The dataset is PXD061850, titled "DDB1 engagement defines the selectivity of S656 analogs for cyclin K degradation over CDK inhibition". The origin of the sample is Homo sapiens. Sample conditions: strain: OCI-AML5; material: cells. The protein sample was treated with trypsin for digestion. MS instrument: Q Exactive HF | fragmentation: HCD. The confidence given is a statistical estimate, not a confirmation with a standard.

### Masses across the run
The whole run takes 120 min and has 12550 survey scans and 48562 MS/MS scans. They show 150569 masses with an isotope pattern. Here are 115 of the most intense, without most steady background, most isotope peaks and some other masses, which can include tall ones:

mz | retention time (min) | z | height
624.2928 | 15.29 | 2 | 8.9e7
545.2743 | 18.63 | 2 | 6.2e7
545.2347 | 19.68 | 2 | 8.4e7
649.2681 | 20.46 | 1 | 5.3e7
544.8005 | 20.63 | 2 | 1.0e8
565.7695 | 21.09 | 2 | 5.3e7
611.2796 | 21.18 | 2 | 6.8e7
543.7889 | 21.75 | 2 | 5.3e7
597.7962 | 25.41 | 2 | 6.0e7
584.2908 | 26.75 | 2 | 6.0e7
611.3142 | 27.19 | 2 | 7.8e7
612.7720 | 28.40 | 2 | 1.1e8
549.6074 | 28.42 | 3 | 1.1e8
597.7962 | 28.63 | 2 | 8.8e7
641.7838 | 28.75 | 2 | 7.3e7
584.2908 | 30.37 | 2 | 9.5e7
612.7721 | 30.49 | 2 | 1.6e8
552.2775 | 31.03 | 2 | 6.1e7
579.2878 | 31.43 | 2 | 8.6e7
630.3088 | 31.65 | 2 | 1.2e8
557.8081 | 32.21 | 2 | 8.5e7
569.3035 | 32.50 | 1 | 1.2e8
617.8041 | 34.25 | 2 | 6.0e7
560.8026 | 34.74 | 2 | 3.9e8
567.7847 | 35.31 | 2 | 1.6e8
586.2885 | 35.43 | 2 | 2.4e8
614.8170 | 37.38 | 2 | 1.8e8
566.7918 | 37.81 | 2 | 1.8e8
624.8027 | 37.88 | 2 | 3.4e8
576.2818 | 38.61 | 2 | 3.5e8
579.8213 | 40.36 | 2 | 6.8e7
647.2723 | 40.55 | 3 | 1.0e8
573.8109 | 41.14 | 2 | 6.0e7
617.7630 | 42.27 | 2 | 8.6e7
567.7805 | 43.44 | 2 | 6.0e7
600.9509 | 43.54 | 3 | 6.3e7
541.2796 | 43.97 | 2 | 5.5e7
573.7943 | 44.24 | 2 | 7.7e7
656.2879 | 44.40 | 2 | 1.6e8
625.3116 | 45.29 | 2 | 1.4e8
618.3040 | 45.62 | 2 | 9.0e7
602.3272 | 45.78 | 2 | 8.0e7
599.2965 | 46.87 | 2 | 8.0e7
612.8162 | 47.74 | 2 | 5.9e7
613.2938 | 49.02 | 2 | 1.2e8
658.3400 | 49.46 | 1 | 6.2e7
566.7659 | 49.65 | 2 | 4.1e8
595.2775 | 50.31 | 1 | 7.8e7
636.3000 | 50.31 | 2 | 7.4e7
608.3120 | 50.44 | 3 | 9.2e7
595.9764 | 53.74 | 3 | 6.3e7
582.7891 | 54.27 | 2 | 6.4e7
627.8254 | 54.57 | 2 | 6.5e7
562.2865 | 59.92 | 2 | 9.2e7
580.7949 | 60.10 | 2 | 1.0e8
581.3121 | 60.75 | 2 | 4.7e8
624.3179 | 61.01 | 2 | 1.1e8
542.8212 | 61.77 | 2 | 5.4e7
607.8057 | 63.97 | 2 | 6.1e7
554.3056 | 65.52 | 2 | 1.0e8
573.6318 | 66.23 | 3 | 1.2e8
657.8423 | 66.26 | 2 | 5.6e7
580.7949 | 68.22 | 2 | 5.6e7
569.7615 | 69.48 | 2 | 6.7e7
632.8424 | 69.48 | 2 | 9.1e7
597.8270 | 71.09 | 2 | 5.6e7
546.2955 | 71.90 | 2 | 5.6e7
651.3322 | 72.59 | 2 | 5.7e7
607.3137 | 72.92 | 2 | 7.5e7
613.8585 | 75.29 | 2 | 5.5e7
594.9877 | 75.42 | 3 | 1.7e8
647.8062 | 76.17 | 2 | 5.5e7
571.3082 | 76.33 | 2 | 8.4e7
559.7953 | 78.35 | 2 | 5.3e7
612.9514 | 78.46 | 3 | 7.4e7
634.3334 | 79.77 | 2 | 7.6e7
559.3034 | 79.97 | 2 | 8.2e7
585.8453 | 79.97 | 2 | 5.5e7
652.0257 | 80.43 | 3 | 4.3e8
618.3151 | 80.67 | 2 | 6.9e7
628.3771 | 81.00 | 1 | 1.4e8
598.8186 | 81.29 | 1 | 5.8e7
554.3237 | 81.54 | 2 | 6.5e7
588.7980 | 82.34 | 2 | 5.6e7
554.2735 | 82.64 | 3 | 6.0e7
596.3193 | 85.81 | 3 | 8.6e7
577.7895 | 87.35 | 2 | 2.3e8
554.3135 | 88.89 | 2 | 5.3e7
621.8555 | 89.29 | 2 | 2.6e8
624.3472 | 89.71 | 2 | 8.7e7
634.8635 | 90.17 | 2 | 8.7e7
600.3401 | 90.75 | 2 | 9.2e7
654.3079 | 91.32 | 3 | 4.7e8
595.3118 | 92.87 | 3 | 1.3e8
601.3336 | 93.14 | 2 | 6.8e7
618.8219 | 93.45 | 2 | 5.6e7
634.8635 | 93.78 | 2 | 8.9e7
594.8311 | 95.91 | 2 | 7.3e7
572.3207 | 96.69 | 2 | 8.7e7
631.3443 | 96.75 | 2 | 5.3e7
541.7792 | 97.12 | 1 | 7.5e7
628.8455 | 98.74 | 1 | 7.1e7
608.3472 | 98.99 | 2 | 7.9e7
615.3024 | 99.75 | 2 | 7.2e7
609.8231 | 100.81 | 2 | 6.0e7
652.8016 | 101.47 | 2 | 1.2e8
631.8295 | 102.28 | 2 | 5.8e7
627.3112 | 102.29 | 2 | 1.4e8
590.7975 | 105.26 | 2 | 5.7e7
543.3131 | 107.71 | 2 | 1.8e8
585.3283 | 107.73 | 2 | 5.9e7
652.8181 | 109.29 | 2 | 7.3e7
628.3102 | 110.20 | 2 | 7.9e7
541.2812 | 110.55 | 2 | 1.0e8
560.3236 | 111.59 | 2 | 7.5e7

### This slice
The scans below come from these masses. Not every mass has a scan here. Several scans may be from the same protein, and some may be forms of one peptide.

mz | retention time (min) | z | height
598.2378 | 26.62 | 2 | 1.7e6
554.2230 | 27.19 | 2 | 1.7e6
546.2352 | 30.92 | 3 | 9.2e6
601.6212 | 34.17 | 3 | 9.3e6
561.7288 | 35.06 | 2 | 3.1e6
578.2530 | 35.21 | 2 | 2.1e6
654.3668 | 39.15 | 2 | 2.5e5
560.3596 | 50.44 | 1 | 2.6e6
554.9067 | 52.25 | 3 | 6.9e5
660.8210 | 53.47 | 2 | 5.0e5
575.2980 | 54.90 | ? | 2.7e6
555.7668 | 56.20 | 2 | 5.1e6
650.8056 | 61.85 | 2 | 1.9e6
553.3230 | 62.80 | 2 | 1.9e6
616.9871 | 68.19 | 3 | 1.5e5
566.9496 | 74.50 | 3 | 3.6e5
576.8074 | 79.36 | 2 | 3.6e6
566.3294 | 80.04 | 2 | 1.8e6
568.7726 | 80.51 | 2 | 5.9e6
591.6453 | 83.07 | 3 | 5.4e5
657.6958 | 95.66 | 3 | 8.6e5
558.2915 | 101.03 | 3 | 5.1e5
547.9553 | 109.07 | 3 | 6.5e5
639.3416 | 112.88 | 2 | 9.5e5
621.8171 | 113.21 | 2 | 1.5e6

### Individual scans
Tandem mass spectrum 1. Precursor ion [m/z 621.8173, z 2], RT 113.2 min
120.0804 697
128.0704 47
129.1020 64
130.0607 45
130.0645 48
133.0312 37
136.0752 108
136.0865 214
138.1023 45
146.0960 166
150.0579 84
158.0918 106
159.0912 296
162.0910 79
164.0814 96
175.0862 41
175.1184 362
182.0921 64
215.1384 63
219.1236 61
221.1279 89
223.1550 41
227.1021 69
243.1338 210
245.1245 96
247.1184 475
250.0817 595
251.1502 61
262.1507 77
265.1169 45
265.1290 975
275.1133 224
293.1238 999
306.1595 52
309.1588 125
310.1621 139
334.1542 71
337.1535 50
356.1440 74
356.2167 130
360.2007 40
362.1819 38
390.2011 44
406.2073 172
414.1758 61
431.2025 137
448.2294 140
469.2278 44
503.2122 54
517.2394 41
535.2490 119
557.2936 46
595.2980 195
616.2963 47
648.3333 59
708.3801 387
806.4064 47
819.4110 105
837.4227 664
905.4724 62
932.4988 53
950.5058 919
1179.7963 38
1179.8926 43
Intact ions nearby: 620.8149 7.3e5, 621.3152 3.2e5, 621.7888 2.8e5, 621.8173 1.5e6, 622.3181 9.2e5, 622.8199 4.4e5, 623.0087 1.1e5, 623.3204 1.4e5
Explained peaks:
| m/z | ion |
|---|---|
| 175.12 | y1 |
| 262.15 | y2 |
| 448.23 | y3 |
| 595.30 | y4 |
| 708.38 | y5 |
| 837.42 | y6 |
| 950.51 | y7 |
| 293.12 | b2 |
| 406.21 | b3 |
| 535.25 | b4 |
| 648.33 | b5 |
| 158.09 | y1-NH3 |
| 245.12 | y2-NH3 |
| 431.20 | y3-NH3 |
| 819.41 | y6-H2O |
| 932.50 | y7-H2O |
| 275.11 | b2-H2O |
| 517.24 | b4-H2O |
| 128.07 | a1 |
| 265.13 | a2 |
| 215.14 | internal LE-CO |
| 223.16 | internal HL-CO |
| 243.13 | internal LE |
| 251.15 | internal HL |
| 306.16 | internal FW-CO |
| 334.15 | internal FW |
| 356.22 | internal LEL |
| 390.20 | internal ELF |
| 120.08 | imm(F) |
| 159.09 | imm(W) |
Candidate: (+26.02)-EHLELFWSR (0.75) or another sequence or form (0.25)

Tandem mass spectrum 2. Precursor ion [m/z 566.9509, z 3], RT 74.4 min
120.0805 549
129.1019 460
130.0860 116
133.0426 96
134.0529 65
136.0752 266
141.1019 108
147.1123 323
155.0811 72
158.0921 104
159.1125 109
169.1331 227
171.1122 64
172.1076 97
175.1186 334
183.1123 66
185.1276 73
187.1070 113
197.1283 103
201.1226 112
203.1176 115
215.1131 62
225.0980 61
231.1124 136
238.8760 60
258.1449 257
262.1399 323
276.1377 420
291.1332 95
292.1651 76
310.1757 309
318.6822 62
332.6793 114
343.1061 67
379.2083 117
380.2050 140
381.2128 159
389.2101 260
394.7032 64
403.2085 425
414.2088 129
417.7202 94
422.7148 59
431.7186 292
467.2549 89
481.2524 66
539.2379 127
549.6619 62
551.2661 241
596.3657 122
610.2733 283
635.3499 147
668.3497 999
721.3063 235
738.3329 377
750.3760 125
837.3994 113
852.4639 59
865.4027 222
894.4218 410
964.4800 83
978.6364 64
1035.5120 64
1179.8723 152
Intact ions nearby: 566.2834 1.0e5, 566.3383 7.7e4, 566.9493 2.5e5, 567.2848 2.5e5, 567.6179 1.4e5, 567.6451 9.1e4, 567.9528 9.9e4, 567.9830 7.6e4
Explained peaks:
| m/z | ion |
|---|---|
| 175.12 | y1 |
| 379.21 | y3 |
| 539.24 | y4 |
| 610.27 | y5 |
| 738.33 | y6 |
| 837.40 | y7 |
| 894.42 | y8 |
| 668.35 | b5 |
| 403.21 | b6^2 |
| 431.72 | b7^2 |
| 481.25 | b8^2 |
| 158.09 | y1-NH3 |
| 215.11 | y2-NH3 |
| 721.31 | y6-NH3 |
| 422.71 | b7-H2O^2 |
| 120.08 | imm(F) |
| 133.04 | imm(C(cam)) |
Candidate: (+26.02)-RLWADHGVQAC(+57.02)FGR (0.80) or another sequence or form (0.20)

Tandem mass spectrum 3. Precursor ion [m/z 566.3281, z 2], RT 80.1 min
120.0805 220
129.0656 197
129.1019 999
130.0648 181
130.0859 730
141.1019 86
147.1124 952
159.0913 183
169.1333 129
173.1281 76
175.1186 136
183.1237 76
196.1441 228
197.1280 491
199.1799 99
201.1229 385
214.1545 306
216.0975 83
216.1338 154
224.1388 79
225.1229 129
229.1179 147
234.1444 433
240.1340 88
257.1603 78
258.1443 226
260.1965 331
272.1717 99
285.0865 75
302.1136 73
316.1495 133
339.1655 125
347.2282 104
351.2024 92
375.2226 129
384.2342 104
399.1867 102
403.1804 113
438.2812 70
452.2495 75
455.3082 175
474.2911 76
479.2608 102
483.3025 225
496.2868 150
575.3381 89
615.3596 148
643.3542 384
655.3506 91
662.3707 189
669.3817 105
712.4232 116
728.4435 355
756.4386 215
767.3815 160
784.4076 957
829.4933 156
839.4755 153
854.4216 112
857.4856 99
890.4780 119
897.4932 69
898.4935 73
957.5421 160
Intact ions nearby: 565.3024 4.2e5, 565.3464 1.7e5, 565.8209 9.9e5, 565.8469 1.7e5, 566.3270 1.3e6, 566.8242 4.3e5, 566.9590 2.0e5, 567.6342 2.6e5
Explained peaks:
| m/z | ion |
|---|---|
| 147.11 | y1 |
| 183.12 | b1 |
| 496.29 | b4 |
| 643.35 | b5 |
| 756.44 | b6 |
| 857.49 | b7 |
| 129.10 | y1-H2O |
| 130.09 | y1-NH3 |
| 257.16 | y2-H2O |
| 258.14 | y2-NH3 |
| 479.26 | b4-NH3 |
| 240.13 | b4-NH3^2 |
| 839.48 | b7-H2O |
| 615.36 | a5 |
| 728.44 | a6 |
| 829.49 | a7 |
| 120.08 | imm(F) |
Candidate: (+26.02)-RLEAFLTQK (0.80) or another sequence or form (0.20)

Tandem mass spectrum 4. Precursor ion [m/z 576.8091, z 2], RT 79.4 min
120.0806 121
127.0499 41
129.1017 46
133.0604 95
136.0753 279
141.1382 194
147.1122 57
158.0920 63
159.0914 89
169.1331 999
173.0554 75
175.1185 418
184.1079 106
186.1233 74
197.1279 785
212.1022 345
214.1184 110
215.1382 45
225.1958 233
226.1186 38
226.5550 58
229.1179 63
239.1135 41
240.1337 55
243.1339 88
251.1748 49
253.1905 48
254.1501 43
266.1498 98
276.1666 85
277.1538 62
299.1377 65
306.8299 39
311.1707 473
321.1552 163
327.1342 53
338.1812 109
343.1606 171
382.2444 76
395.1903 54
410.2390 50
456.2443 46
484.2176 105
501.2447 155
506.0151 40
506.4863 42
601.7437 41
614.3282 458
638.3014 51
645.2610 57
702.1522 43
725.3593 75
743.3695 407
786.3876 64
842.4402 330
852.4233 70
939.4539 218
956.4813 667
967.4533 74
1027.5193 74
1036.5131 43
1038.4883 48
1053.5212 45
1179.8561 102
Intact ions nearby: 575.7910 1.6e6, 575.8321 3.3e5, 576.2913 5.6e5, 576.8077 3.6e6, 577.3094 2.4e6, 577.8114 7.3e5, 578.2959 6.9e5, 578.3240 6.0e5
Explained peaks:
| m/z | ion |
|---|---|
| 175.12 | y1 |
| 338.18 | y2 |
| 501.24 | y3 |
| 614.33 | y4 |
| 743.37 | y5 |
| 842.44 | y6 |
| 956.48 | y7 |
| 1027.52 | y8 |
| 197.13 | b2 |
| 311.17 | b3 |
| 410.24 | b4 |
| 158.09 | y1-NH3 |
| 321.16 | y2-NH3 |
| 484.22 | y3-NH3 |
| 725.36 | y5-H2O |
| 939.45 | y7-NH3 |
| 169.13 | a2 |
| 382.24 | a4 |
| 186.12 | internal NV-CO |
| 214.12 | internal NV |
| 215.14 | internal EL-CO |
| 229.12 | internal VE |
| 243.13 | internal EL |
| 277.15 | internal LY |
| 299.14 | internal YY-CO |
| 327.13 | internal YY |
| 343.16 | internal NVE |
| 456.24 | internal NVEL |
| 136.08 | imm(Y) |
Candidate: (+26.02)-VANVELYYR (0.85) or another sequence or form (0.15)

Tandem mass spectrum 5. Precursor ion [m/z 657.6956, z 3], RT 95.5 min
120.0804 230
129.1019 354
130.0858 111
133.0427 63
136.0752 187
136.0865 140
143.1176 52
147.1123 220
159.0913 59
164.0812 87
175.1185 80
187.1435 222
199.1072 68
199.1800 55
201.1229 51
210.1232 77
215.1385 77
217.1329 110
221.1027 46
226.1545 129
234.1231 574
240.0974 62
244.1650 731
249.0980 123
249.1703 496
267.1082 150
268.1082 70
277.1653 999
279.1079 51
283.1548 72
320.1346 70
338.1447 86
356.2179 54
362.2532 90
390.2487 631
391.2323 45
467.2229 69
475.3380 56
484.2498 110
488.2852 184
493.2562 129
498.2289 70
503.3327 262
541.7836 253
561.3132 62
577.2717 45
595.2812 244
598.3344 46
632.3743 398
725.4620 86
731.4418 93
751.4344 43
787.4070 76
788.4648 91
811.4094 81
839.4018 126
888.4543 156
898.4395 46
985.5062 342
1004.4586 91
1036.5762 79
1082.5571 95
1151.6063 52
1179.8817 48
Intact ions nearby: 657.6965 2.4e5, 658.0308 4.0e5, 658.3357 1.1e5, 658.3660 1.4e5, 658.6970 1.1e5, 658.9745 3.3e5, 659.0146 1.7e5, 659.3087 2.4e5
Explained peaks:
| m/z | ion |
|---|---|
| 147.11 | y1 |
| 244.17 | y2 |
| 391.23 | y3 |
| 488.29 | y4 |
| 787.41 | y7 |
| 888.45 | y8 |
| 985.51 | y9 |
| 493.26 | y9^2 |
| 1082.56 | y10 |
| 541.78 | y10^2 |
| 277.17 | b2 |
| 390.25 | b3 |
| 503.33 | b4 |
| 632.37 | b5 |
| 731.44 | b6 |
| 788.46 | b7 |
| 129.10 | y1-H2O |
| 130.09 | y1-NH3 |
| 226.15 | y2-H2O |
| 484.25 | y9-H2O^2 |
| 249.17 | a2 |
| 362.25 | a3 |
| 475.34 | a4 |
| 199.11 | internal TP |
| 356.22 | internal IIE |
| 467.22 | internal PPTGN |
| 498.23 | internal PTGNQ |
| 595.28 | internal PPTGNQ |
| 120.08 | imm(F) |
Candidate: (+26.02)-LHIIEVGTPPTGNQPFPK (0.90)

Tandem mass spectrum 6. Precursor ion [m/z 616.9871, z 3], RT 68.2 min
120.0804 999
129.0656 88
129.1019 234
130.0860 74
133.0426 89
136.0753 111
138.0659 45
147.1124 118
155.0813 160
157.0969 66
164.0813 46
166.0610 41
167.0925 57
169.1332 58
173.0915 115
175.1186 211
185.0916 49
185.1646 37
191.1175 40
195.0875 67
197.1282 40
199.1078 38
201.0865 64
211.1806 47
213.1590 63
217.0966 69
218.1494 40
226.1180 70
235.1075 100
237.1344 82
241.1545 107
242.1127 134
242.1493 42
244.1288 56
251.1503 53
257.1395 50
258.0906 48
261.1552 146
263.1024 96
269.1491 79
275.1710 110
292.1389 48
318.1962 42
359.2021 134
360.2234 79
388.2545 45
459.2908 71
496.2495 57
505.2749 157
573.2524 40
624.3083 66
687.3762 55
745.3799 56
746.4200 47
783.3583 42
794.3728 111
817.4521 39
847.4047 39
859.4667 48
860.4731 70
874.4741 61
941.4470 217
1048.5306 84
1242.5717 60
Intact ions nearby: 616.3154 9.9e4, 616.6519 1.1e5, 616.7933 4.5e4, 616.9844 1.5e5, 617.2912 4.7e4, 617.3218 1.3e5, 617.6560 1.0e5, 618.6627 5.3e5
Explained peaks:
| m/z | ion |
|---|---|
| 147.11 | y1 |
| 218.15 | y2 |
| 275.17 | y3 |
| 388.25 | y4 |
| 687.38 | y7 |
| 847.40 | y8 |
| 269.15 | b2 |
| 505.27 | b4 |
| 746.42 | b6 |
| 817.45 | b7 |
| 874.47 | b8 |
| 129.10 | y1-H2O |
| 130.09 | y1-NH3 |
| 241.15 | a2 |
| 133.04 | imm(C(cam)) |
Candidate: (+26.02)-EIVHIQAGQC(+57.02)GNQIGAK (0.45) or (+26.02)-EIVHLQAGQC(+57.02)GNQIGAK (0.45)

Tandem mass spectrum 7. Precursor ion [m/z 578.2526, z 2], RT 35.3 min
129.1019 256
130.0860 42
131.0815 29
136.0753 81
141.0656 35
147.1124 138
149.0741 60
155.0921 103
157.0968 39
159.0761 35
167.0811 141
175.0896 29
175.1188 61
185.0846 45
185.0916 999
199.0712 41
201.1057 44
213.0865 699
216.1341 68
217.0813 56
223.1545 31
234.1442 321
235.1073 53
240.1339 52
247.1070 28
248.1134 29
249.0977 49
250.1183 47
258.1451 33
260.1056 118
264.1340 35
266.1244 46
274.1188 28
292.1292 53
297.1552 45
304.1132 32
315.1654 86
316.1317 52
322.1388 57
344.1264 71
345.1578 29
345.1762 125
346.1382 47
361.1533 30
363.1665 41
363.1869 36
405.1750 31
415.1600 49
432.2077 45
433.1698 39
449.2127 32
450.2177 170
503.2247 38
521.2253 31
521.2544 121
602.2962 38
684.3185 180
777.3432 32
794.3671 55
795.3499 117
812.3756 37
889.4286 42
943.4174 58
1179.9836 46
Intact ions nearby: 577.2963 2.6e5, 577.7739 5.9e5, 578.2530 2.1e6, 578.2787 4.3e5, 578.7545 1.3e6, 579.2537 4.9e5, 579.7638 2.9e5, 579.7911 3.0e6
Explained peaks:
| m/z | ion |
|---|---|
| 147.11 | y1 |
| 234.14 | y2 |
| 363.19 | y3 |
| 450.22 | y4 |
| 521.25 | y5 |
| 684.32 | y6 |
| 812.38 | y7 |
| 943.42 | y8 |
| 213.09 | b2 |
| 344.13 | b3 |
| 129.10 | y1-H2O |
| 130.09 | y1-NH3 |
| 216.13 | y2-H2O |
| 345.18 | y3-H2O |
| 432.21 | y4-H2O |
| 794.37 | y7-H2O |
| 795.35 | y7-NH3 |
| 185.09 | a2 |
| 316.13 | a3 |
| 131.08 | internal AS-CO |
| 141.07 | internal AS-H2O |
| 159.08 | internal AS |
| 199.07 | internal SE-H2O |
| 217.08 | internal SE |
| 235.11 | internal YA |
| 260.11 | internal MQ |
| 264.13 | internal QY-CO |
| 292.13 | internal QY |
| 304.11 | internal SES |
| 322.14 | internal YAS |
| 363.17 | internal QYA |
| 136.08 | imm(Y) |
Candidate: (+26.02)-DAMQYASESK (0.85) or another sequence or form (0.15)

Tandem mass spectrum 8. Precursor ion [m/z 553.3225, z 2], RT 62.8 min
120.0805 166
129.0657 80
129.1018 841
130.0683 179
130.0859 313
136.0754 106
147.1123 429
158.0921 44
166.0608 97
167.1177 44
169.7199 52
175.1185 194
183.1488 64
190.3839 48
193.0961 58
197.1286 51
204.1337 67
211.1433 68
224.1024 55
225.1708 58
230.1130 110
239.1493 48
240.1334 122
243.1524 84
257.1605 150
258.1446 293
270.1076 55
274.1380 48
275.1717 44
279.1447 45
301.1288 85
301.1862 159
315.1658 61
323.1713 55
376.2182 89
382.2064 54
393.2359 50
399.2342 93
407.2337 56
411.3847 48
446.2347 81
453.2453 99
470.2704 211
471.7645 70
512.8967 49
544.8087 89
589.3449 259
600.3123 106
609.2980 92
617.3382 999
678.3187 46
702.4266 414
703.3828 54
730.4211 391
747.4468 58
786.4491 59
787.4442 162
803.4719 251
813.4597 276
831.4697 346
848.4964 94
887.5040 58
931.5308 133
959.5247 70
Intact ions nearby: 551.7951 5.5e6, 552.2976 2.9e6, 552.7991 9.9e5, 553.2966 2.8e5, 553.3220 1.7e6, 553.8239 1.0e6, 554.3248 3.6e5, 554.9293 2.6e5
Explained peaks:
| m/z | ion |
|---|---|
| 147.11 | y1 |
| 275.17 | y2 |
| 376.22 | y3 |
| 399.23 | b3 |
| 470.27 | b4 |
| 617.34 | b5 |
| 730.42 | b6 |
| 831.47 | b7 |
| 959.52 | b8 |
| 129.10 | y1-H2O |
| 130.09 | y1-NH3 |
| 257.16 | y2-H2O |
| 258.14 | y2-NH3 |
| 382.21 | b3-NH3 |
| 453.25 | b4-NH3 |
| 600.31 | b5-NH3 |
| 813.46 | b7-H2O |
| 407.23 | b7-H2O^2 |
| 589.34 | a5 |
| 702.43 | a6 |
| 803.47 | a7 |
| 931.53 | a8 |
| 544.81 | parent-NH3^2 |
| 230.11 | internal TQ |
| 120.08 | imm(F) |
Candidate: RLEAFLTQK (0.99)

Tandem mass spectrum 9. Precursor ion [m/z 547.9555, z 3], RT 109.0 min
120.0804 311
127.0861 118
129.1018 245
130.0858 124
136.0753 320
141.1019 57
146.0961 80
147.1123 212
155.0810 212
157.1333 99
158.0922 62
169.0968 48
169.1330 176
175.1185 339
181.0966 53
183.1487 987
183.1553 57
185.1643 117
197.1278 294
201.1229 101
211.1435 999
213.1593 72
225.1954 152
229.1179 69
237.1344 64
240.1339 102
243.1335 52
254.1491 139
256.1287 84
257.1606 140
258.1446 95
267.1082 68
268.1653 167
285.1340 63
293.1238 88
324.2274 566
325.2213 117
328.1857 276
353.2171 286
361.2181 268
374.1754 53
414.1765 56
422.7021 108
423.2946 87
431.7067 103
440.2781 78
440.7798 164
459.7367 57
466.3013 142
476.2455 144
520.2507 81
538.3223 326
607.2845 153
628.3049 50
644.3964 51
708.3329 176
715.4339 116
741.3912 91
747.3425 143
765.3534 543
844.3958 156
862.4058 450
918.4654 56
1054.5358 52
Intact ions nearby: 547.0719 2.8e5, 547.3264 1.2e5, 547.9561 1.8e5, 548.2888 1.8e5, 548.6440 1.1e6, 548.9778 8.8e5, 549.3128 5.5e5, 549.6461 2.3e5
Explained peaks:
| m/z | ion |
|---|---|
| 175.12 | y1 |
| 361.22 | y3 |
| 476.25 | y4 |
| 607.28 | y5 |
| 708.33 | y6 |
| 765.35 | y7 |
| 862.41 | y8 |
| 431.71 | y8^2 |
| 211.14 | b2 |
| 324.23 | b3 |
| 423.29 | b4 |
| 538.32 | b5 |
| 158.09 | y1-NH3 |
| 257.16 | y2-NH3 |
| 747.34 | y7-H2O |
| 374.18 | y7-H2O^2 |
| 844.40 | y8-H2O |
| 422.70 | y8-H2O^2 |
| 183.15 | a2 |
| 127.09 | internal PG-CO |
| 155.08 | internal PG |
| 185.16 | internal LV-CO |
| 201.12 | internal DL-CO |
| 213.16 | internal LV |
| 229.12 | internal DL |
| 243.13 | internal LE |
| 256.13 | internal PGT |
| 328.19 | internal LVD |
Candidate: (+26.02)-AILVDLEPGTMDSVR (0.90)

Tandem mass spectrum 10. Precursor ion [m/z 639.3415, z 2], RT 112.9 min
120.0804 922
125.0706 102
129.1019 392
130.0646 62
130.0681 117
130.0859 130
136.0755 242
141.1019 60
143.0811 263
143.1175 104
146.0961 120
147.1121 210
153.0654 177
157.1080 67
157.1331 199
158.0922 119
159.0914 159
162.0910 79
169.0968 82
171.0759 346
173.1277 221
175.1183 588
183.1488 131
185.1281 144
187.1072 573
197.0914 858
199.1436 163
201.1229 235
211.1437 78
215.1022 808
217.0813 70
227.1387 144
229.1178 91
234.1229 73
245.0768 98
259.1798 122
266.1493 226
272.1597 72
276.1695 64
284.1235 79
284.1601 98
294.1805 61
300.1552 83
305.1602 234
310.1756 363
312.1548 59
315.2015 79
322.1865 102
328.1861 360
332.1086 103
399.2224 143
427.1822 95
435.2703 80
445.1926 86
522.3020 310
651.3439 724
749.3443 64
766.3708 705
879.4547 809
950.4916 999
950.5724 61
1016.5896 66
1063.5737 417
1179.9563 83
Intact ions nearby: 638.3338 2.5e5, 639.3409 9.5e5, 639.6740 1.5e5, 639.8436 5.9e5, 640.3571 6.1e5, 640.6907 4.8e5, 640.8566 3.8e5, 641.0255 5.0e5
Explained peaks:
| m/z | ion |
|---|---|
| 175.12 | y1 |
| 322.19 | y2 |
| 435.27 | y3 |
| 522.30 | y4 |
| 651.34 | y5 |
| 766.37 | y6 |
| 879.45 | y7 |
| 950.49 | y8 |
| 1063.57 | y9 |
| 215.10 | b2 |
| 328.19 | b3 |
| 399.22 | b4 |
| 157.11 | y1-H2O |
| 158.09 | y1-NH3 |
| 305.16 | y2-NH3 |
| 749.34 | y6-NH3 |
| 197.09 | b2-H2O |
| 310.18 | b3-H2O |
| 187.11 | a2 |
| 157.13 | internal LA-CO |
| 173.13 | internal SL-CO |
| 185.13 | internal LA |
| 201.12 | internal SL |
| 217.08 | internal ES |
| 229.12 | internal LD |
| 245.08 | internal DE |
| 272.16 | internal SLA |
| 300.16 | internal ALD |
| 332.11 | internal DES |
| 445.19 | internal LDES |
| 120.08 | imm(F) |
Candidate: (+26.02)-TSLALDESLFR (0.90)

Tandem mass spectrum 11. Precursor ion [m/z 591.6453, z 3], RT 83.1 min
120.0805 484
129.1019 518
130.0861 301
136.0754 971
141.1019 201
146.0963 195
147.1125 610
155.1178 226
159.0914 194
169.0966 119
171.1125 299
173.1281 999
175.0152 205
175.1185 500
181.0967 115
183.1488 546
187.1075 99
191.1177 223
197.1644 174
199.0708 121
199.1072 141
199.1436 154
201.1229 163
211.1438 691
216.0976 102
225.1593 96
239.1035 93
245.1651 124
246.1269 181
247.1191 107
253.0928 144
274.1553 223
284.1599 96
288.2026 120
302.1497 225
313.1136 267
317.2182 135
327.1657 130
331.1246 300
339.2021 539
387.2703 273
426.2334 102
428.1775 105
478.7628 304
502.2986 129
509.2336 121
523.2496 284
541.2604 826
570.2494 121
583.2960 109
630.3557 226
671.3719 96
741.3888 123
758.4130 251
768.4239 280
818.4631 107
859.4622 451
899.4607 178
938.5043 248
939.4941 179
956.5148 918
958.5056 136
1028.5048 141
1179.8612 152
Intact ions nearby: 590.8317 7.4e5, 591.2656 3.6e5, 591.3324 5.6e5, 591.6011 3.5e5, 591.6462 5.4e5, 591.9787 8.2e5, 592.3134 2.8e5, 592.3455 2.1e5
Explained peaks:
| m/z | ion |
|---|---|
| 175.12 | y1 |
| 288.20 | y2 |
| 387.27 | y3 |
| 502.30 | y4 |
| 630.36 | y5 |
| 758.41 | y6 |
| 859.46 | y7 |
| 956.51 | y8 |
| 478.76 | y8^2 |
| 211.14 | b2 |
| 339.20 | b3 |
| 426.23 | b4 |
| 541.26 | b5 |
| 741.39 | y6-NH3 |
| 938.50 | y8-H2O |
| 939.49 | y8-NH3 |
| 523.25 | b5-H2O |
| 183.15 | a2 |
| 171.11 | internal PT-CO |
| 181.10 | internal PT-H2O |
| 199.11 | internal PT |
| 216.10 | internal QS |
| 313.11 | internal QSD-H2O |
| 327.17 | internal PTQ |
| 331.12 | internal QSD |
| 570.25 | internal PTQQD |
| 136.08 | imm(Y) |
Candidate: (+26.02)-IAQSDYIPTQQDVLR (0.90)

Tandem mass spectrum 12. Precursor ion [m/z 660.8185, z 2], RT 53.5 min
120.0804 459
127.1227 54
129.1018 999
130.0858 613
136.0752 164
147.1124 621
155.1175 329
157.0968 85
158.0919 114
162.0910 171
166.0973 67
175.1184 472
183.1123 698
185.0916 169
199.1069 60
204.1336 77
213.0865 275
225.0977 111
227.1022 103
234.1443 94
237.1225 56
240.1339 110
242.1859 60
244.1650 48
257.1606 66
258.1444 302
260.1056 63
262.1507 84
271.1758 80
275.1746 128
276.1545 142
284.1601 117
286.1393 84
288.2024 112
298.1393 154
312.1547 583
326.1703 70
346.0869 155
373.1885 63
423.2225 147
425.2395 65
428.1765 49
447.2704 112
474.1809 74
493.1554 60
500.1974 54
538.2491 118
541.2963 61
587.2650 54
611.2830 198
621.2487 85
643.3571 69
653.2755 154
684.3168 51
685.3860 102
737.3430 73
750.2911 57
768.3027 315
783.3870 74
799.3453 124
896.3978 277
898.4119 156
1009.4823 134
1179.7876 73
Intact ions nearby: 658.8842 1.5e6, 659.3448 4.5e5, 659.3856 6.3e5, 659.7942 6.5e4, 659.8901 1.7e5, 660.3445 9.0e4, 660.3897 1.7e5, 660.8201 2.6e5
Explained peaks:
| m/z | ion |
|---|---|
| 147.11 | y1 |
| 276.15 | y2 |
| 423.22 | y3 |
| 538.25 | y4 |
| 653.28 | y5 |
| 768.30 | y6 |
| 896.40 | y7 |
| 1009.48 | y8 |
| 183.11 | b2 |
| 312.15 | b3 |
| 425.24 | b4 |
| 783.39 | b7 |
| 898.41 | b8 |
| 129.10 | y1-H2O |
| 130.09 | y1-NH3 |
| 258.14 | y2-H2O |
| 750.29 | y6-H2O |
| 326.17 | b6-NH3^2 |
| 155.12 | a2 |
| 284.16 | a3 |
| 242.19 | internal LK |
| 346.09 | internal DDD |
| 474.18 | internal KDDD |
| 493.16 | internal DDDF |
| 120.08 | imm(F) |
Candidate: (+26.02)-VGELKDDDFEK (0.75) or another sequence or form (0.25)

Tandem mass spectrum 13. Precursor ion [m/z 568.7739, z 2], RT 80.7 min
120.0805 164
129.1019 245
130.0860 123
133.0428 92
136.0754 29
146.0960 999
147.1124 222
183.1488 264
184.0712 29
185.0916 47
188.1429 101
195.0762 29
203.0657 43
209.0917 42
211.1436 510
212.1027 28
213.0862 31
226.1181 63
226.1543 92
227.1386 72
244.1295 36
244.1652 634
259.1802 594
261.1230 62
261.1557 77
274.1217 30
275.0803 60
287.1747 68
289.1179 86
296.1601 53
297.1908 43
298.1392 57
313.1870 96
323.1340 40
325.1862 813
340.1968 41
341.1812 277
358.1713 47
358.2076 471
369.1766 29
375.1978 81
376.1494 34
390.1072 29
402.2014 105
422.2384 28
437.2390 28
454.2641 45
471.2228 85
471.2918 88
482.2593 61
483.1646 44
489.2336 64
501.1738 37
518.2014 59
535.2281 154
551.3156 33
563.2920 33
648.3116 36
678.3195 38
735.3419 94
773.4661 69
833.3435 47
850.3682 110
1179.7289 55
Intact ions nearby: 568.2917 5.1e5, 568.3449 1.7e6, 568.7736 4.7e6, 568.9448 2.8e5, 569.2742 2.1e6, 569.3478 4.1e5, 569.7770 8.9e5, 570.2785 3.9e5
Explained peaks:
| m/z | ion |
|---|---|
| 147.11 | y1 |
| 261.16 | y2 |
| 375.20 | y3 |
| 535.23 | y4 |
| 648.31 | y5 |
| 735.34 | y6 |
| 850.37 | y7 |
| 287.17 | b2 |
| 402.20 | b3 |
| 489.23 | b4 |
| 129.10 | y1-H2O |
| 130.09 | y1-NH3 |
| 244.13 | y2-NH3 |
| 358.17 | y3-NH3 |
| 518.20 | y4-NH3 |
| 833.34 | y7-NH3 |
| 471.22 | b4-H2O |
| 259.18 | a2 |
| 120.08 | imm(F) |
| 133.04 | imm(C(cam)) |
Candidate: (+26.02)-LFDSIC(+57.02)NNK (0.90)

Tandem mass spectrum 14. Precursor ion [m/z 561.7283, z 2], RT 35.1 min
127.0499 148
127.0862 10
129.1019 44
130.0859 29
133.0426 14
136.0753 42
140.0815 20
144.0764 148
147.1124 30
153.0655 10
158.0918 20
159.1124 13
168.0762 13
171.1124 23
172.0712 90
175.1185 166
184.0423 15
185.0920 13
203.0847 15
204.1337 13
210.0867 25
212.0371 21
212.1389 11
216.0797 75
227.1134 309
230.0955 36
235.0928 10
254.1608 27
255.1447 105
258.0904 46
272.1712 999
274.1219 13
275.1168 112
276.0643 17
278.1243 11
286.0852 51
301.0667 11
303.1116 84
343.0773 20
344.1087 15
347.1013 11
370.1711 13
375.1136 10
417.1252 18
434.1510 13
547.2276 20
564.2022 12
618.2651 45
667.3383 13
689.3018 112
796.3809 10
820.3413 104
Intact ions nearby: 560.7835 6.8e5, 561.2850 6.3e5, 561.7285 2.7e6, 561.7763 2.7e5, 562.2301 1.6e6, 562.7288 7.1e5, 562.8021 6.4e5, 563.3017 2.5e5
Explained peaks:
| m/z | ion |
|---|---|
| 175.12 | y1 |
| 272.17 | y2 |
| 547.23 | y4 |
| 618.27 | y5 |
| 689.30 | y6 |
| 820.34 | y7 |
| 172.07 | b1 |
| 303.11 | b2 |
| 434.15 | b3 |
| 158.09 | y1-NH3 |
| 254.16 | y2-H2O |
| 255.14 | y2-NH3 |
| 370.17 | y3-NH3 |
| 286.09 | b2-NH3 |
| 417.13 | b3-NH3 |
| 144.08 | a1 |
| 275.12 | a2 |
| 203.08 | internal MA |
| 274.12 | internal MAA |
| 276.06 | internal C(+57.02)D |
| 347.10 | internal AC(+57.02)D |
| 133.04 | imm(C(cam)) |
Candidate: (+57.02)-NMMAAC(+57.02)DPR (0.80) or NM(+57.02)MAAC(+57.02)DPR (0.05) or another sequence or form (0.15)

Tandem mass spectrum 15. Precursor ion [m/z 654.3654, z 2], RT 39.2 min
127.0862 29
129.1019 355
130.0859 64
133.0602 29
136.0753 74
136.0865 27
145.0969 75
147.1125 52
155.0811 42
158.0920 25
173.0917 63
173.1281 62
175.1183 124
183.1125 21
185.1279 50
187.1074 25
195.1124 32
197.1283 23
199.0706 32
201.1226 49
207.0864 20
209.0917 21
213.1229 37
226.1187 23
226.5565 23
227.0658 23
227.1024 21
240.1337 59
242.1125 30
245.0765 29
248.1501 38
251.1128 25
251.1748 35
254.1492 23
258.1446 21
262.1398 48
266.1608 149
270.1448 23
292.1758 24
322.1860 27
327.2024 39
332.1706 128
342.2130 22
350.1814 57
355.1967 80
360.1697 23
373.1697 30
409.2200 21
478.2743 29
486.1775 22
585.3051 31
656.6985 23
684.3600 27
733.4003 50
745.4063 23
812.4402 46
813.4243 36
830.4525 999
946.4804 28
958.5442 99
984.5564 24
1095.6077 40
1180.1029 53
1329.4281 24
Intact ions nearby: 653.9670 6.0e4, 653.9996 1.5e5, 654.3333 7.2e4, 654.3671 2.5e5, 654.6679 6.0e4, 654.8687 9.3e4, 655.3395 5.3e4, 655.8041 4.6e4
Explained peaks:
| m/z | ion |
|---|---|
| 175.12 | y1 |
| 733.40 | y7 |
| 830.45 | y8 |
| 958.54 | y9 |
| 1095.61 | y10 |
| 213.12 | b2 |
| 350.18 | b3 |
| 478.27 | b4 |
| 158.09 | y1-NH3 |
| 360.17 | y3-NH3 |
| 812.44 | y8-H2O |
| 813.42 | y8-NH3 |
| 195.11 | b2-H2O |
| 332.17 | b3-H2O |
| 185.13 | a2 |
| 322.19 | a3 |
| 240.13 | internal SGL-H2O |
| 242.11 | internal PSG |
| 258.14 | internal SGL |
| 266.16 | internal HK |
| 355.20 | internal PSGL |
| 585.31 | internal PSGLVM |
Candidate: (+26.02)-VSHKPSGLVMAR (0.40) or another sequence or form (0.60)

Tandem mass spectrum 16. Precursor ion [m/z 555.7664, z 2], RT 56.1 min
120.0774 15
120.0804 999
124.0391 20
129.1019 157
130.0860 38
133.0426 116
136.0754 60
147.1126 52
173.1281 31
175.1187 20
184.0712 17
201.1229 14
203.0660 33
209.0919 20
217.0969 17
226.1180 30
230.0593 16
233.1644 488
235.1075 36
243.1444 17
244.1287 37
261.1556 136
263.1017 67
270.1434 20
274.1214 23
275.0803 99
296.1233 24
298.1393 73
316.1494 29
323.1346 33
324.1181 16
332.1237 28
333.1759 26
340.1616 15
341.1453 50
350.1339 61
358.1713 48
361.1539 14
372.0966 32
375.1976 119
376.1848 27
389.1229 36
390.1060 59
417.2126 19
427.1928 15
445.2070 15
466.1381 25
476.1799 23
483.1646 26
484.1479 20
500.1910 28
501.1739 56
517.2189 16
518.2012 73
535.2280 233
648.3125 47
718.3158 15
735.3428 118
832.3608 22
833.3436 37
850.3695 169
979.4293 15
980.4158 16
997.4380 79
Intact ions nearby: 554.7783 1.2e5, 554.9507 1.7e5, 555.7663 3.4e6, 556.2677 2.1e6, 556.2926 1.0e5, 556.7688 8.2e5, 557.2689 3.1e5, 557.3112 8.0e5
Compared with scan 13, the neutral mass is about 26.02 Da lighter. Shared peaks include scan 13's y1, y3, y4, y5 and y6. Shifted by that mass: scan 13's b2 to 261.16, b3 to 376.18.
Explained peaks:
| m/z | ion |
|---|---|
| 147.11 | y1 |
| 375.20 | y3 |
| 535.23 | y4 |
| 648.31 | y5 |
| 735.34 | y6 |
| 997.44 | y8 |
| 261.16 | b2 |
| 376.18 | b3 |
| 850.37 | b7 |
| 129.10 | y1-H2O |
| 130.09 | y1-NH3 |
| 243.14 | y2-H2O |
| 244.13 | y2-NH3 |
| 517.22 | y4-H2O |
| 518.20 | y4-NH3 |
| 316.15 | y5-NH3^2 |
| 979.43 | y8-H2O |
| 980.42 | y8-NH3 |
| 358.17 | b3-H2O |
| 445.21 | b4-H2O |
| 718.32 | b6-H2O |
| 832.36 | b7-H2O |
| 833.34 | b7-NH3 |
| 233.16 | a2 |
| 173.13 | internal SI-CO |
| 201.12 | internal SI |
| 203.07 | internal DS |
| 235.11 | internal FD-CO |
| 263.10 | internal FD |
| 274.12 | internal IC(+57.02) |
| 275.08 | internal C(+57.02)N |
| 332.12 | internal FDS-H2O |
| 350.13 | internal FDS |
| 361.15 | internal SIC(+57.02) |
| 389.12 | internal C(+57.02)NN |
| 476.18 | internal DSIC(+57.02) |
| 120.08 | imm(F) |
| 133.04 | imm(C(cam)) |
Candidate: LFDSIC(+57.02)NNK (0.99)

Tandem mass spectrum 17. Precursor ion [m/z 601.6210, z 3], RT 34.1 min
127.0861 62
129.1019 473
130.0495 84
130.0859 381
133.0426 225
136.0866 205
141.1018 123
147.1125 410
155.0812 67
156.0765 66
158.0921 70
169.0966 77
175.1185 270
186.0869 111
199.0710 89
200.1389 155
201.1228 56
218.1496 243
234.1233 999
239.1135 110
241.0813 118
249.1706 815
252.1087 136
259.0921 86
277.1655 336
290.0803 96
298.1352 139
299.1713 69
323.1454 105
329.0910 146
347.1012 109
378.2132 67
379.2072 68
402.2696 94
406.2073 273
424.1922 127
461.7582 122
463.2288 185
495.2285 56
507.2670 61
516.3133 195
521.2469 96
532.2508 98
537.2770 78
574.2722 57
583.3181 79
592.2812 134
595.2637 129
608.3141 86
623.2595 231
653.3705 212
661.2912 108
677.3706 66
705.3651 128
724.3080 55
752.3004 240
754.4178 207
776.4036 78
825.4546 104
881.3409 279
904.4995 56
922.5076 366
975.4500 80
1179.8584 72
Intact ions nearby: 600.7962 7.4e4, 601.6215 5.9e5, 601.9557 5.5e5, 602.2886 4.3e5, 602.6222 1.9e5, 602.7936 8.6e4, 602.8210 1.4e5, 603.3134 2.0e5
Explained peaks:
| m/z | ion |
|---|---|
| 147.11 | y1 |
| 218.15 | y2 |
| 402.27 | y4 |
| 516.31 | y5 |
| 653.37 | y6 |
| 754.42 | y7 |
| 825.45 | y8 |
| 922.51 | y9 |
| 461.76 | y9^2 |
| 277.17 | b2 |
| 406.21 | b3 |
| 463.23 | b4 |
| 623.26 | b5 |
| 752.30 | b6 |
| 881.34 | b7 |
| 129.10 | y1-H2O |
| 130.09 | y1-NH3 |
| 200.14 | y2-H2O |
| 201.12 | y2-NH3 |
| 904.50 | y9-H2O |
| 249.17 | a2 |
| 378.21 | a3 |
| 595.26 | a5 |
| 724.31 | a6 |
| 141.10 | internal PA-CO |
| 158.09 | internal NA-CO |
| 169.10 | internal PA |
| 186.09 | internal NA |
| 239.11 | internal TH |
| 241.08 | internal EE-H2O |
| 252.11 | internal HN |
| 259.09 | internal EE |
| 290.08 | internal C(+57.02)E |
| 299.17 | internal NAL |
| 323.15 | internal HNA |
| 329.09 | internal EGC(+57.02)-H2O |
| 347.10 | internal EGC(+57.02) |
| 424.19 | internal ATHN |
| 521.25 | internal PATHN |
| 592.28 | internal PATHNA |
| 133.04 | imm(C(cam)) |
Candidate: (+26.02)-IHEGC(+57.02)EEPATHNALAK (0.90)

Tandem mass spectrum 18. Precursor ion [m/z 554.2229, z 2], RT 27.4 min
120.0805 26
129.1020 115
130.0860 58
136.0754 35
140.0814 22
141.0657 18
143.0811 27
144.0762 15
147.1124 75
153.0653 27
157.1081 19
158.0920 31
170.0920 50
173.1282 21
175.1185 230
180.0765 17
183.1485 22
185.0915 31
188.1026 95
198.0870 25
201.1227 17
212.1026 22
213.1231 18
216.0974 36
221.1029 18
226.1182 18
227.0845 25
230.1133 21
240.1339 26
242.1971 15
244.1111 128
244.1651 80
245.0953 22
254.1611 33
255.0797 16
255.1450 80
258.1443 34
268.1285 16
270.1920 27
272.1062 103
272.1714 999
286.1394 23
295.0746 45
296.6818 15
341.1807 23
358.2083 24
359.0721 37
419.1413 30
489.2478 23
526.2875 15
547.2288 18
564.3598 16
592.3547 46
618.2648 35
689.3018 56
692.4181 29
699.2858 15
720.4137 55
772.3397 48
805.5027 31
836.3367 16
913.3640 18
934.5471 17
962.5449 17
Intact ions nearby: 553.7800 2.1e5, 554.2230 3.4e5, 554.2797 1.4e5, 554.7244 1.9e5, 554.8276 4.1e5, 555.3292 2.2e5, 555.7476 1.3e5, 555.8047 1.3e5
Explained peaks:
| m/z | ion |
|---|---|
| 175.12 | y1 |
| 272.17 | y2 |
| 547.23 | y4 |
| 618.26 | y5 |
| 689.30 | y6 |
| 836.34 | y7 |
| 141.07 | b1 |
| 272.11 | b2 |
| 419.14 | b3 |
| 157.11 | y1-H2O |
| 158.09 | y1-NH3 |
| 254.16 | y2-H2O |
| 255.15 | y2-NH3 |
| 772.34 | y7-CH4SO |
| 255.08 | b2-NH3 |
| 244.11 | a2 |
| 143.08 | internal AA |
Candidate: (+26.02)-NMM(+15.99)AAC(+57.02)DPR (0.85) or another sequence or form (0.15)

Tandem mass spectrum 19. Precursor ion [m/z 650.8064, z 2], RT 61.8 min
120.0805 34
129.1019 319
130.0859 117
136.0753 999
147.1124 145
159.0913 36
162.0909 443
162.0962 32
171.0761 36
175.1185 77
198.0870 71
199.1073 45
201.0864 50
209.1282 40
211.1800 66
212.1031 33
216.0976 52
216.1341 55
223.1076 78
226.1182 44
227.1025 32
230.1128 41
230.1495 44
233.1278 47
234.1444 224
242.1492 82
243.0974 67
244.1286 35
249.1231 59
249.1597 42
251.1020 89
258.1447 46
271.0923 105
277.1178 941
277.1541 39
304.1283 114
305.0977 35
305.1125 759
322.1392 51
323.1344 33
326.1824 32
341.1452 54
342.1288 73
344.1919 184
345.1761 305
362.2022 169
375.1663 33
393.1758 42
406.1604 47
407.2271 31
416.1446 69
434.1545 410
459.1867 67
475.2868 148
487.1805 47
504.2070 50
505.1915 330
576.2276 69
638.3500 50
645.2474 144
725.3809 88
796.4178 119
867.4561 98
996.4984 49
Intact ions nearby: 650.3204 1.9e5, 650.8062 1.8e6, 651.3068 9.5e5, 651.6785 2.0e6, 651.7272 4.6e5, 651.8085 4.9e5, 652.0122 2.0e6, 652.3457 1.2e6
Explained peaks:
| m/z | ion |
|---|---|
| 147.11 | y1 |
| 234.14 | y2 |
| 362.20 | y3 |
| 475.29 | y4 |
| 638.35 | y5 |
| 725.38 | y6 |
| 796.42 | y7 |
| 867.46 | y8 |
| 996.50 | y9 |
| 305.11 | b2 |
| 434.15 | b3 |
| 505.19 | b4 |
| 576.23 | b5 |
| 129.10 | y1-H2O |
| 130.09 | y1-NH3 |
| 216.13 | y2-H2O |
| 344.19 | y3-H2O |
| 345.18 | y3-NH3 |
| 416.14 | b3-H2O |
| 487.18 | b4-H2O |
| 645.25 | b6-H2O |
| 162.09 | a1 |
| 277.12 | a2 |
| 406.16 | a3 |
| 198.09 | internal QS-H2O |
| 201.09 | internal EA |
| 212.10 | internal AAS-H2O |
| 216.10 | internal QS |
| 223.11 | internal SY-CO |
| 230.11 | internal AAS |
| 242.15 | internal IQ |
| 249.16 | internal YI-CO |
| 251.10 | internal SY |
| 277.15 | internal YI |
| 304.13 | internal ASY-H2O |
| 322.14 | internal ASY |
| 393.18 | internal AASY |
| 136.08 | imm(Y) |
Candidate: (+26.02)-YDEAASYIQSK (0.90)

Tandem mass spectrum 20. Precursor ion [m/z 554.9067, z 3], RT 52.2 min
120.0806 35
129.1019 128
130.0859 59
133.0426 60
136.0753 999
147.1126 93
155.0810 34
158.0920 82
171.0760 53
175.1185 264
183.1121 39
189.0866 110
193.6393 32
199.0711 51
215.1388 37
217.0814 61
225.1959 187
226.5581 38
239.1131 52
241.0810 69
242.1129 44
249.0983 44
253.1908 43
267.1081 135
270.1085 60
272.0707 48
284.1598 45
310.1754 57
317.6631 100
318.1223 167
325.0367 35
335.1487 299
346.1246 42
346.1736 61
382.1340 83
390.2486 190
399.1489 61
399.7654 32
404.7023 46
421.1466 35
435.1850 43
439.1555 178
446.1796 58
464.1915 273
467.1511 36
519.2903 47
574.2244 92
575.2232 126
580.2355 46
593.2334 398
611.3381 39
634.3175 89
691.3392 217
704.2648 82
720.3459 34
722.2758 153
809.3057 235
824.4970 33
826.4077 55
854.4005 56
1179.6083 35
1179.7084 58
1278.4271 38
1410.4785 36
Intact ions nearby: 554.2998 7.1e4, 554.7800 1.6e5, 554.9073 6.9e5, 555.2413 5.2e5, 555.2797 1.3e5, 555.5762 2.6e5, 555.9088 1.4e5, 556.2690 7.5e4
Explained peaks:
| m/z | ion |
|---|---|
| 175.12 | y1 |
| 335.15 | y2 |
| 464.19 | y3 |
| 593.23 | y4 |
| 722.28 | y5 |
| 809.31 | y6 |
| 253.19 | b2 |
| 390.25 | b3 |
| 519.29 | b4 |
| 634.32 | b5 |
| 317.66 | b5^2 |
| 691.34 | b6 |
| 346.17 | b6^2 |
| 854.40 | b7 |
| 158.09 | y1-NH3 |
| 318.12 | y2-NH3 |
| 446.18 | y3-H2O |
| 575.22 | y4-H2O |
| 704.26 | y5-H2O |
| 225.20 | a2 |
| 826.41 | a7 |
| 189.09 | internal SE-CO |
| 199.07 | internal SE-H2O |
| 217.08 | internal SE |
| 239.11 | internal HE-CO |
| 249.10 | internal HE-H2O |
| 267.11 | internal HE |
| 346.12 | internal SEE |
| 382.13 | internal HED |
| 439.16 | internal HEDG |
| 133.04 | imm(C(cam)) |
| 136.08 | imm(Y) |
Candidate: (+26.02)-IIHEDGYSEEEC(+57.02)R (0.90)

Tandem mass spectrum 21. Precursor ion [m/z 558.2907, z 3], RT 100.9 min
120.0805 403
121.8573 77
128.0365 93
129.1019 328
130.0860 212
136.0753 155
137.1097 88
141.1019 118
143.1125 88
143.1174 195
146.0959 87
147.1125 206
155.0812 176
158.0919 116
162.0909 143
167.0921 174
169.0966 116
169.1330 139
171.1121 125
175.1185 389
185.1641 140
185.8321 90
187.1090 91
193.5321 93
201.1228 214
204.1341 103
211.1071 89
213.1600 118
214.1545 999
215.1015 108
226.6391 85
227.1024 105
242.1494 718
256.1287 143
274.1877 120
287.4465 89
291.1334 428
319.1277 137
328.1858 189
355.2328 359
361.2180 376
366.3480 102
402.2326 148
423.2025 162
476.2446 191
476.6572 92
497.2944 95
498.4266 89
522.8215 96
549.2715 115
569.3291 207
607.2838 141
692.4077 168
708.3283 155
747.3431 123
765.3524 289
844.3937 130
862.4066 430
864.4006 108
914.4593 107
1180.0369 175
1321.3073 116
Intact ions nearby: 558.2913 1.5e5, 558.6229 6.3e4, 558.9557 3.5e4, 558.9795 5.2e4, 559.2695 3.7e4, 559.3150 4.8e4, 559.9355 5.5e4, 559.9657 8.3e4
Against scan 9, this peptide measures about 31.01 Da heavier. Shared peaks include scan 9's y1, y3, y4, y5, y6, y7 and y8. Shifted by that mass: scan 9's b2 to 242.15, b3 to 355.23, b5 to 569.33.
Explained peaks:
| m/z | ion |
|---|---|
| 175.12 | y1 |
| 274.19 | y2 |
| 361.22 | y3 |
| 476.24 | y4 |
| 607.28 | y5 |
| 708.33 | y6 |
| 765.35 | y7 |
| 862.41 | y8 |
| 242.15 | b2 |
| 355.23 | b3 |
| 569.33 | b5 |
| 158.09 | y1-NH3 |
| 747.34 | y7-H2O |
| 844.39 | y8-H2O |
| 214.15 | a2 |
| 155.08 | internal PG |
| 169.10 | internal SV-H2O |
| 185.16 | internal LV-CO |
| 187.11 | internal SV |
| 213.16 | internal LV |
| 215.10 | internal VD |
| 227.10 | internal EP |
| 256.13 | internal PGT |
| 328.19 | internal LVD |
Candidate: (+57.02)-AILVDLEPGTMDSVR (0.75) or another sequence or form (0.25)

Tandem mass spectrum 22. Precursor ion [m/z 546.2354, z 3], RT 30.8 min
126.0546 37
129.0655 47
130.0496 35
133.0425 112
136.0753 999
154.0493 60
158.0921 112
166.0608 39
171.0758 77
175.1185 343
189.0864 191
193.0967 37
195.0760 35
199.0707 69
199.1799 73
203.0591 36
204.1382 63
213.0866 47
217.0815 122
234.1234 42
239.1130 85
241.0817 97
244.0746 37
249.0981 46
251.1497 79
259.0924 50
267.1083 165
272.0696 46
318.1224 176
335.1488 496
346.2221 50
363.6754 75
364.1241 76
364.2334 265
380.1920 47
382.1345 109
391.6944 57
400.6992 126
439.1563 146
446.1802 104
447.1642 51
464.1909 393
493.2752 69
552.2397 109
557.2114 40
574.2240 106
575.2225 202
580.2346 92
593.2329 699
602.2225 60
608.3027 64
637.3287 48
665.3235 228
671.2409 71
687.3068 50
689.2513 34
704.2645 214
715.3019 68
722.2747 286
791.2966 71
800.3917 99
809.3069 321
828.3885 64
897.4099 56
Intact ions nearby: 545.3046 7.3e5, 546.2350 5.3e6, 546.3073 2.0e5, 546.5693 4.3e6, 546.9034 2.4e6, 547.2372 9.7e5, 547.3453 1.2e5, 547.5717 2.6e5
Relative to scan 20, the neutral mass is about 26.01 Da lighter. Shared peaks include scan 20's y1, y2, y3, y4, y5 and y6. Moved by the same mass: that scan's b3 to 364.23, b4 to 493.28, b5 to 608.30, b6 to 665.32, b7 to 828.39.
Explained peaks:
| m/z | ion |
|---|---|
| 175.12 | y1 |
| 335.15 | y2 |
| 464.19 | y3 |
| 593.23 | y4 |
| 722.27 | y5 |
| 809.31 | y6 |
| 364.23 | b3 |
| 493.28 | b4 |
| 608.30 | b5 |
| 665.32 | b6 |
| 828.39 | b7 |
| 158.09 | y1-NH3 |
| 318.12 | y2-NH3 |
| 446.18 | y3-H2O |
| 447.16 | y3-NH3 |
| 575.22 | y4-H2O |
| 704.26 | y5-H2O |
| 791.30 | y6-H2O |
| 346.22 | b3-H2O |
| 897.41 | b8-H2O |
| 199.18 | a2 |
| 637.33 | a6 |
| 800.39 | a7 |
| 189.09 | internal SE-CO |
| 199.07 | internal SE-H2O |
| 217.08 | internal SE |
| 239.11 | internal HE-CO |
| 241.08 | internal EE-H2O |
| 249.10 | internal HE-H2O |
| 251.15 | internal IH |
| 259.09 | internal EE |
| 267.11 | internal HE |
| 364.12 | internal HED-H2O |
| 380.19 | internal IHE |
| 382.13 | internal HED |
| 439.16 | internal HEDG |
| 133.04 | imm(C(cam)) |
| 136.08 | imm(Y) |
Candidate: IIHEDGYSEEEC(+57.02)R (0.98)

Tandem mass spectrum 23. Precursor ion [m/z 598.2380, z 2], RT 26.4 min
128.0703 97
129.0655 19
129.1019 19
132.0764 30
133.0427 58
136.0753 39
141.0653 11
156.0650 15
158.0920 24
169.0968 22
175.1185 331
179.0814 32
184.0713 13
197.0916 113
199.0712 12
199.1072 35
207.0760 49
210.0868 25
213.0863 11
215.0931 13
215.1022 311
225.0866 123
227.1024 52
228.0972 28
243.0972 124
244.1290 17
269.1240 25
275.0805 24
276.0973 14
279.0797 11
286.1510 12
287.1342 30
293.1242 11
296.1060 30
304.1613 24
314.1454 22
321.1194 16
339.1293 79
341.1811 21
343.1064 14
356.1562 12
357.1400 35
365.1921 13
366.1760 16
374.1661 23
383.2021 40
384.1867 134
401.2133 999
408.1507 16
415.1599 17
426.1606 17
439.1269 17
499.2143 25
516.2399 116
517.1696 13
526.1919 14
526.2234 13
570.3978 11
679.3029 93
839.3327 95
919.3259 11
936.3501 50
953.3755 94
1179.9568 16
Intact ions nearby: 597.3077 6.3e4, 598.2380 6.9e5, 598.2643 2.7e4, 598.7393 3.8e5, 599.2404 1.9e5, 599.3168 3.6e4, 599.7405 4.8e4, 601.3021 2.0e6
Explained peaks:
| m/z | ion |
|---|---|
| 175.12 | y1 |
| 304.16 | y2 |
| 401.21 | y3 |
| 516.24 | y4 |
| 679.30 | y5 |
| 839.33 | y6 |
| 953.38 | y7 |
| 156.07 | b1 |
| 243.10 | b2 |
| 357.14 | b3 |
| 517.17 | b4 |
| 158.09 | y1-NH3 |
| 286.15 | y2-H2O |
| 287.13 | y2-NH3 |
| 383.20 | y3-H2O |
| 384.19 | y3-NH3 |
| 499.21 | y4-NH3 |
| 936.35 | y7-NH3 |
| 225.09 | b2-H2O |
| 339.13 | b3-H2O |
| 128.07 | a1 |
| 215.10 | a2 |
| 199.11 | internal PE-CO |
| 213.09 | internal DP |
| 227.10 | internal PE |
| 275.08 | internal NC(+57.02) |
| 439.13 | internal C(+57.02)YD |
| 133.04 | imm(C(cam)) |
| 136.08 | imm(Y) |
Candidate: (+26.02)-ESNC(+57.02)YDPER (0.90)

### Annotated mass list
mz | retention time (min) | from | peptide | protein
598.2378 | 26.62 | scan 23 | (+26.02)-ESNC(+57.02)YDPER | CLTC
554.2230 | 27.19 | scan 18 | (+26.02)-NMM(+15.99)AAC(+57.02)DPR | TUBB (or a close relative)
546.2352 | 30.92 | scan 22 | IIHEDGYSEEEC(+57.02)R | GNAI2
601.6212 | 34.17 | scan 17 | (+26.02)-IHEGC(+57.02)EEPATHNALAK | CLTC
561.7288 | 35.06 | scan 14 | (+57.02)-NMMAAC(+57.02)DPR (site uncertain) | TUBB (or a close relative)
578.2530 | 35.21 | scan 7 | (+26.02)-DAMQYASESK | CLTC
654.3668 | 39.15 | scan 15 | (+26.02)-VSHKPSGLVMAR (only a guess) | MAP2K1, if the peptide is right
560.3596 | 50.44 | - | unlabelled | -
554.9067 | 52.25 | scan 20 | (+26.02)-IIHEDGYSEEEC(+57.02)R | GNAI2
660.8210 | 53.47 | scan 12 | (+26.02)-VGELKDDDFEK (uncertain) | MAP2K1, if the peptide is right
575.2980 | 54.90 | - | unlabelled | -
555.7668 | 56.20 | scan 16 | LFDSIC(+57.02)NNK | GNAI2 (or a close relative)
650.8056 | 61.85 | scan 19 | (+26.02)-YDEAASYIQSK | GNAI2
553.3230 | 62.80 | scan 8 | RLEAFLTQK | MAP2K1 (or a close relative)
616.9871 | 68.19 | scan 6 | (+26.02)-EIVHIQAGQC(+57.02)GNQIGAK (I or L uncertain) | TUBB (or a close relative)
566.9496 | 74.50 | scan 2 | (+26.02)-RLWADHGVQAC(+57.02)FGR (uncertain) | GNAI2, if the peptide is right
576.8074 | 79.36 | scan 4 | (+26.02)-VANVELYYR | CLTC
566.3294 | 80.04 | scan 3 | (+26.02)-RLEAFLTQK (uncertain) | MAP2K1 (or a close relative), if the peptide is right
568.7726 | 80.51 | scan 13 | (+26.02)-LFDSIC(+57.02)NNK | GNAI2 (or a close relative)
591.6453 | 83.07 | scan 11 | (+26.02)-IAQSDYIPTQQDVLR | GNAI2
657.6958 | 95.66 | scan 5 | (+26.02)-LHIIEVGTPPTGNQPFPK | CLTC
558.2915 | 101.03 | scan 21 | (+57.02)-AILVDLEPGTMDSVR (uncertain) | TUBB (or a close relative), if the peptide is right
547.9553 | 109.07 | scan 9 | (+26.02)-AILVDLEPGTMDSVR | TUBB (or a close relative)
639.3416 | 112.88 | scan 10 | (+26.02)-TSLALDESLFR | PABPN1 (or a close relative)
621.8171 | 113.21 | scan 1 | (+26.02)-EHLELFWSR (uncertain) | CLTC (or a close relative), if the peptide is right

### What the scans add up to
- Scans 4, 5, 7, 17 and 23: 5 peptides of Clathrin heavy chain 1 (CLTC, Q00610). These scans cover residues 228-245, 750-758, 866-881, 1398-1406 and 1536-1545 of its 1675 residues. Scan 1 may belong here too.
- Scans 6, 9, 14 and 18: 3 peptides of Tubulin beta chain (TUBB, P07437). These scans cover residues 3-19, 63-77 and 298-306 of its 444 residues. Each could also come from a close relative. Scan 21 may belong here too.
- Scans 11, 13, 16, 19, 20 and 22: 4 peptides of Guanine nucleotide-binding protein G(i) subunit alpha-2 (GNAI2, P04899). These scans cover residues 55-67, 163-177, 250-258 and 297-307 of its 355 residues. 1 of the peptides could also come from a close relative. Scan 2 may belong here too.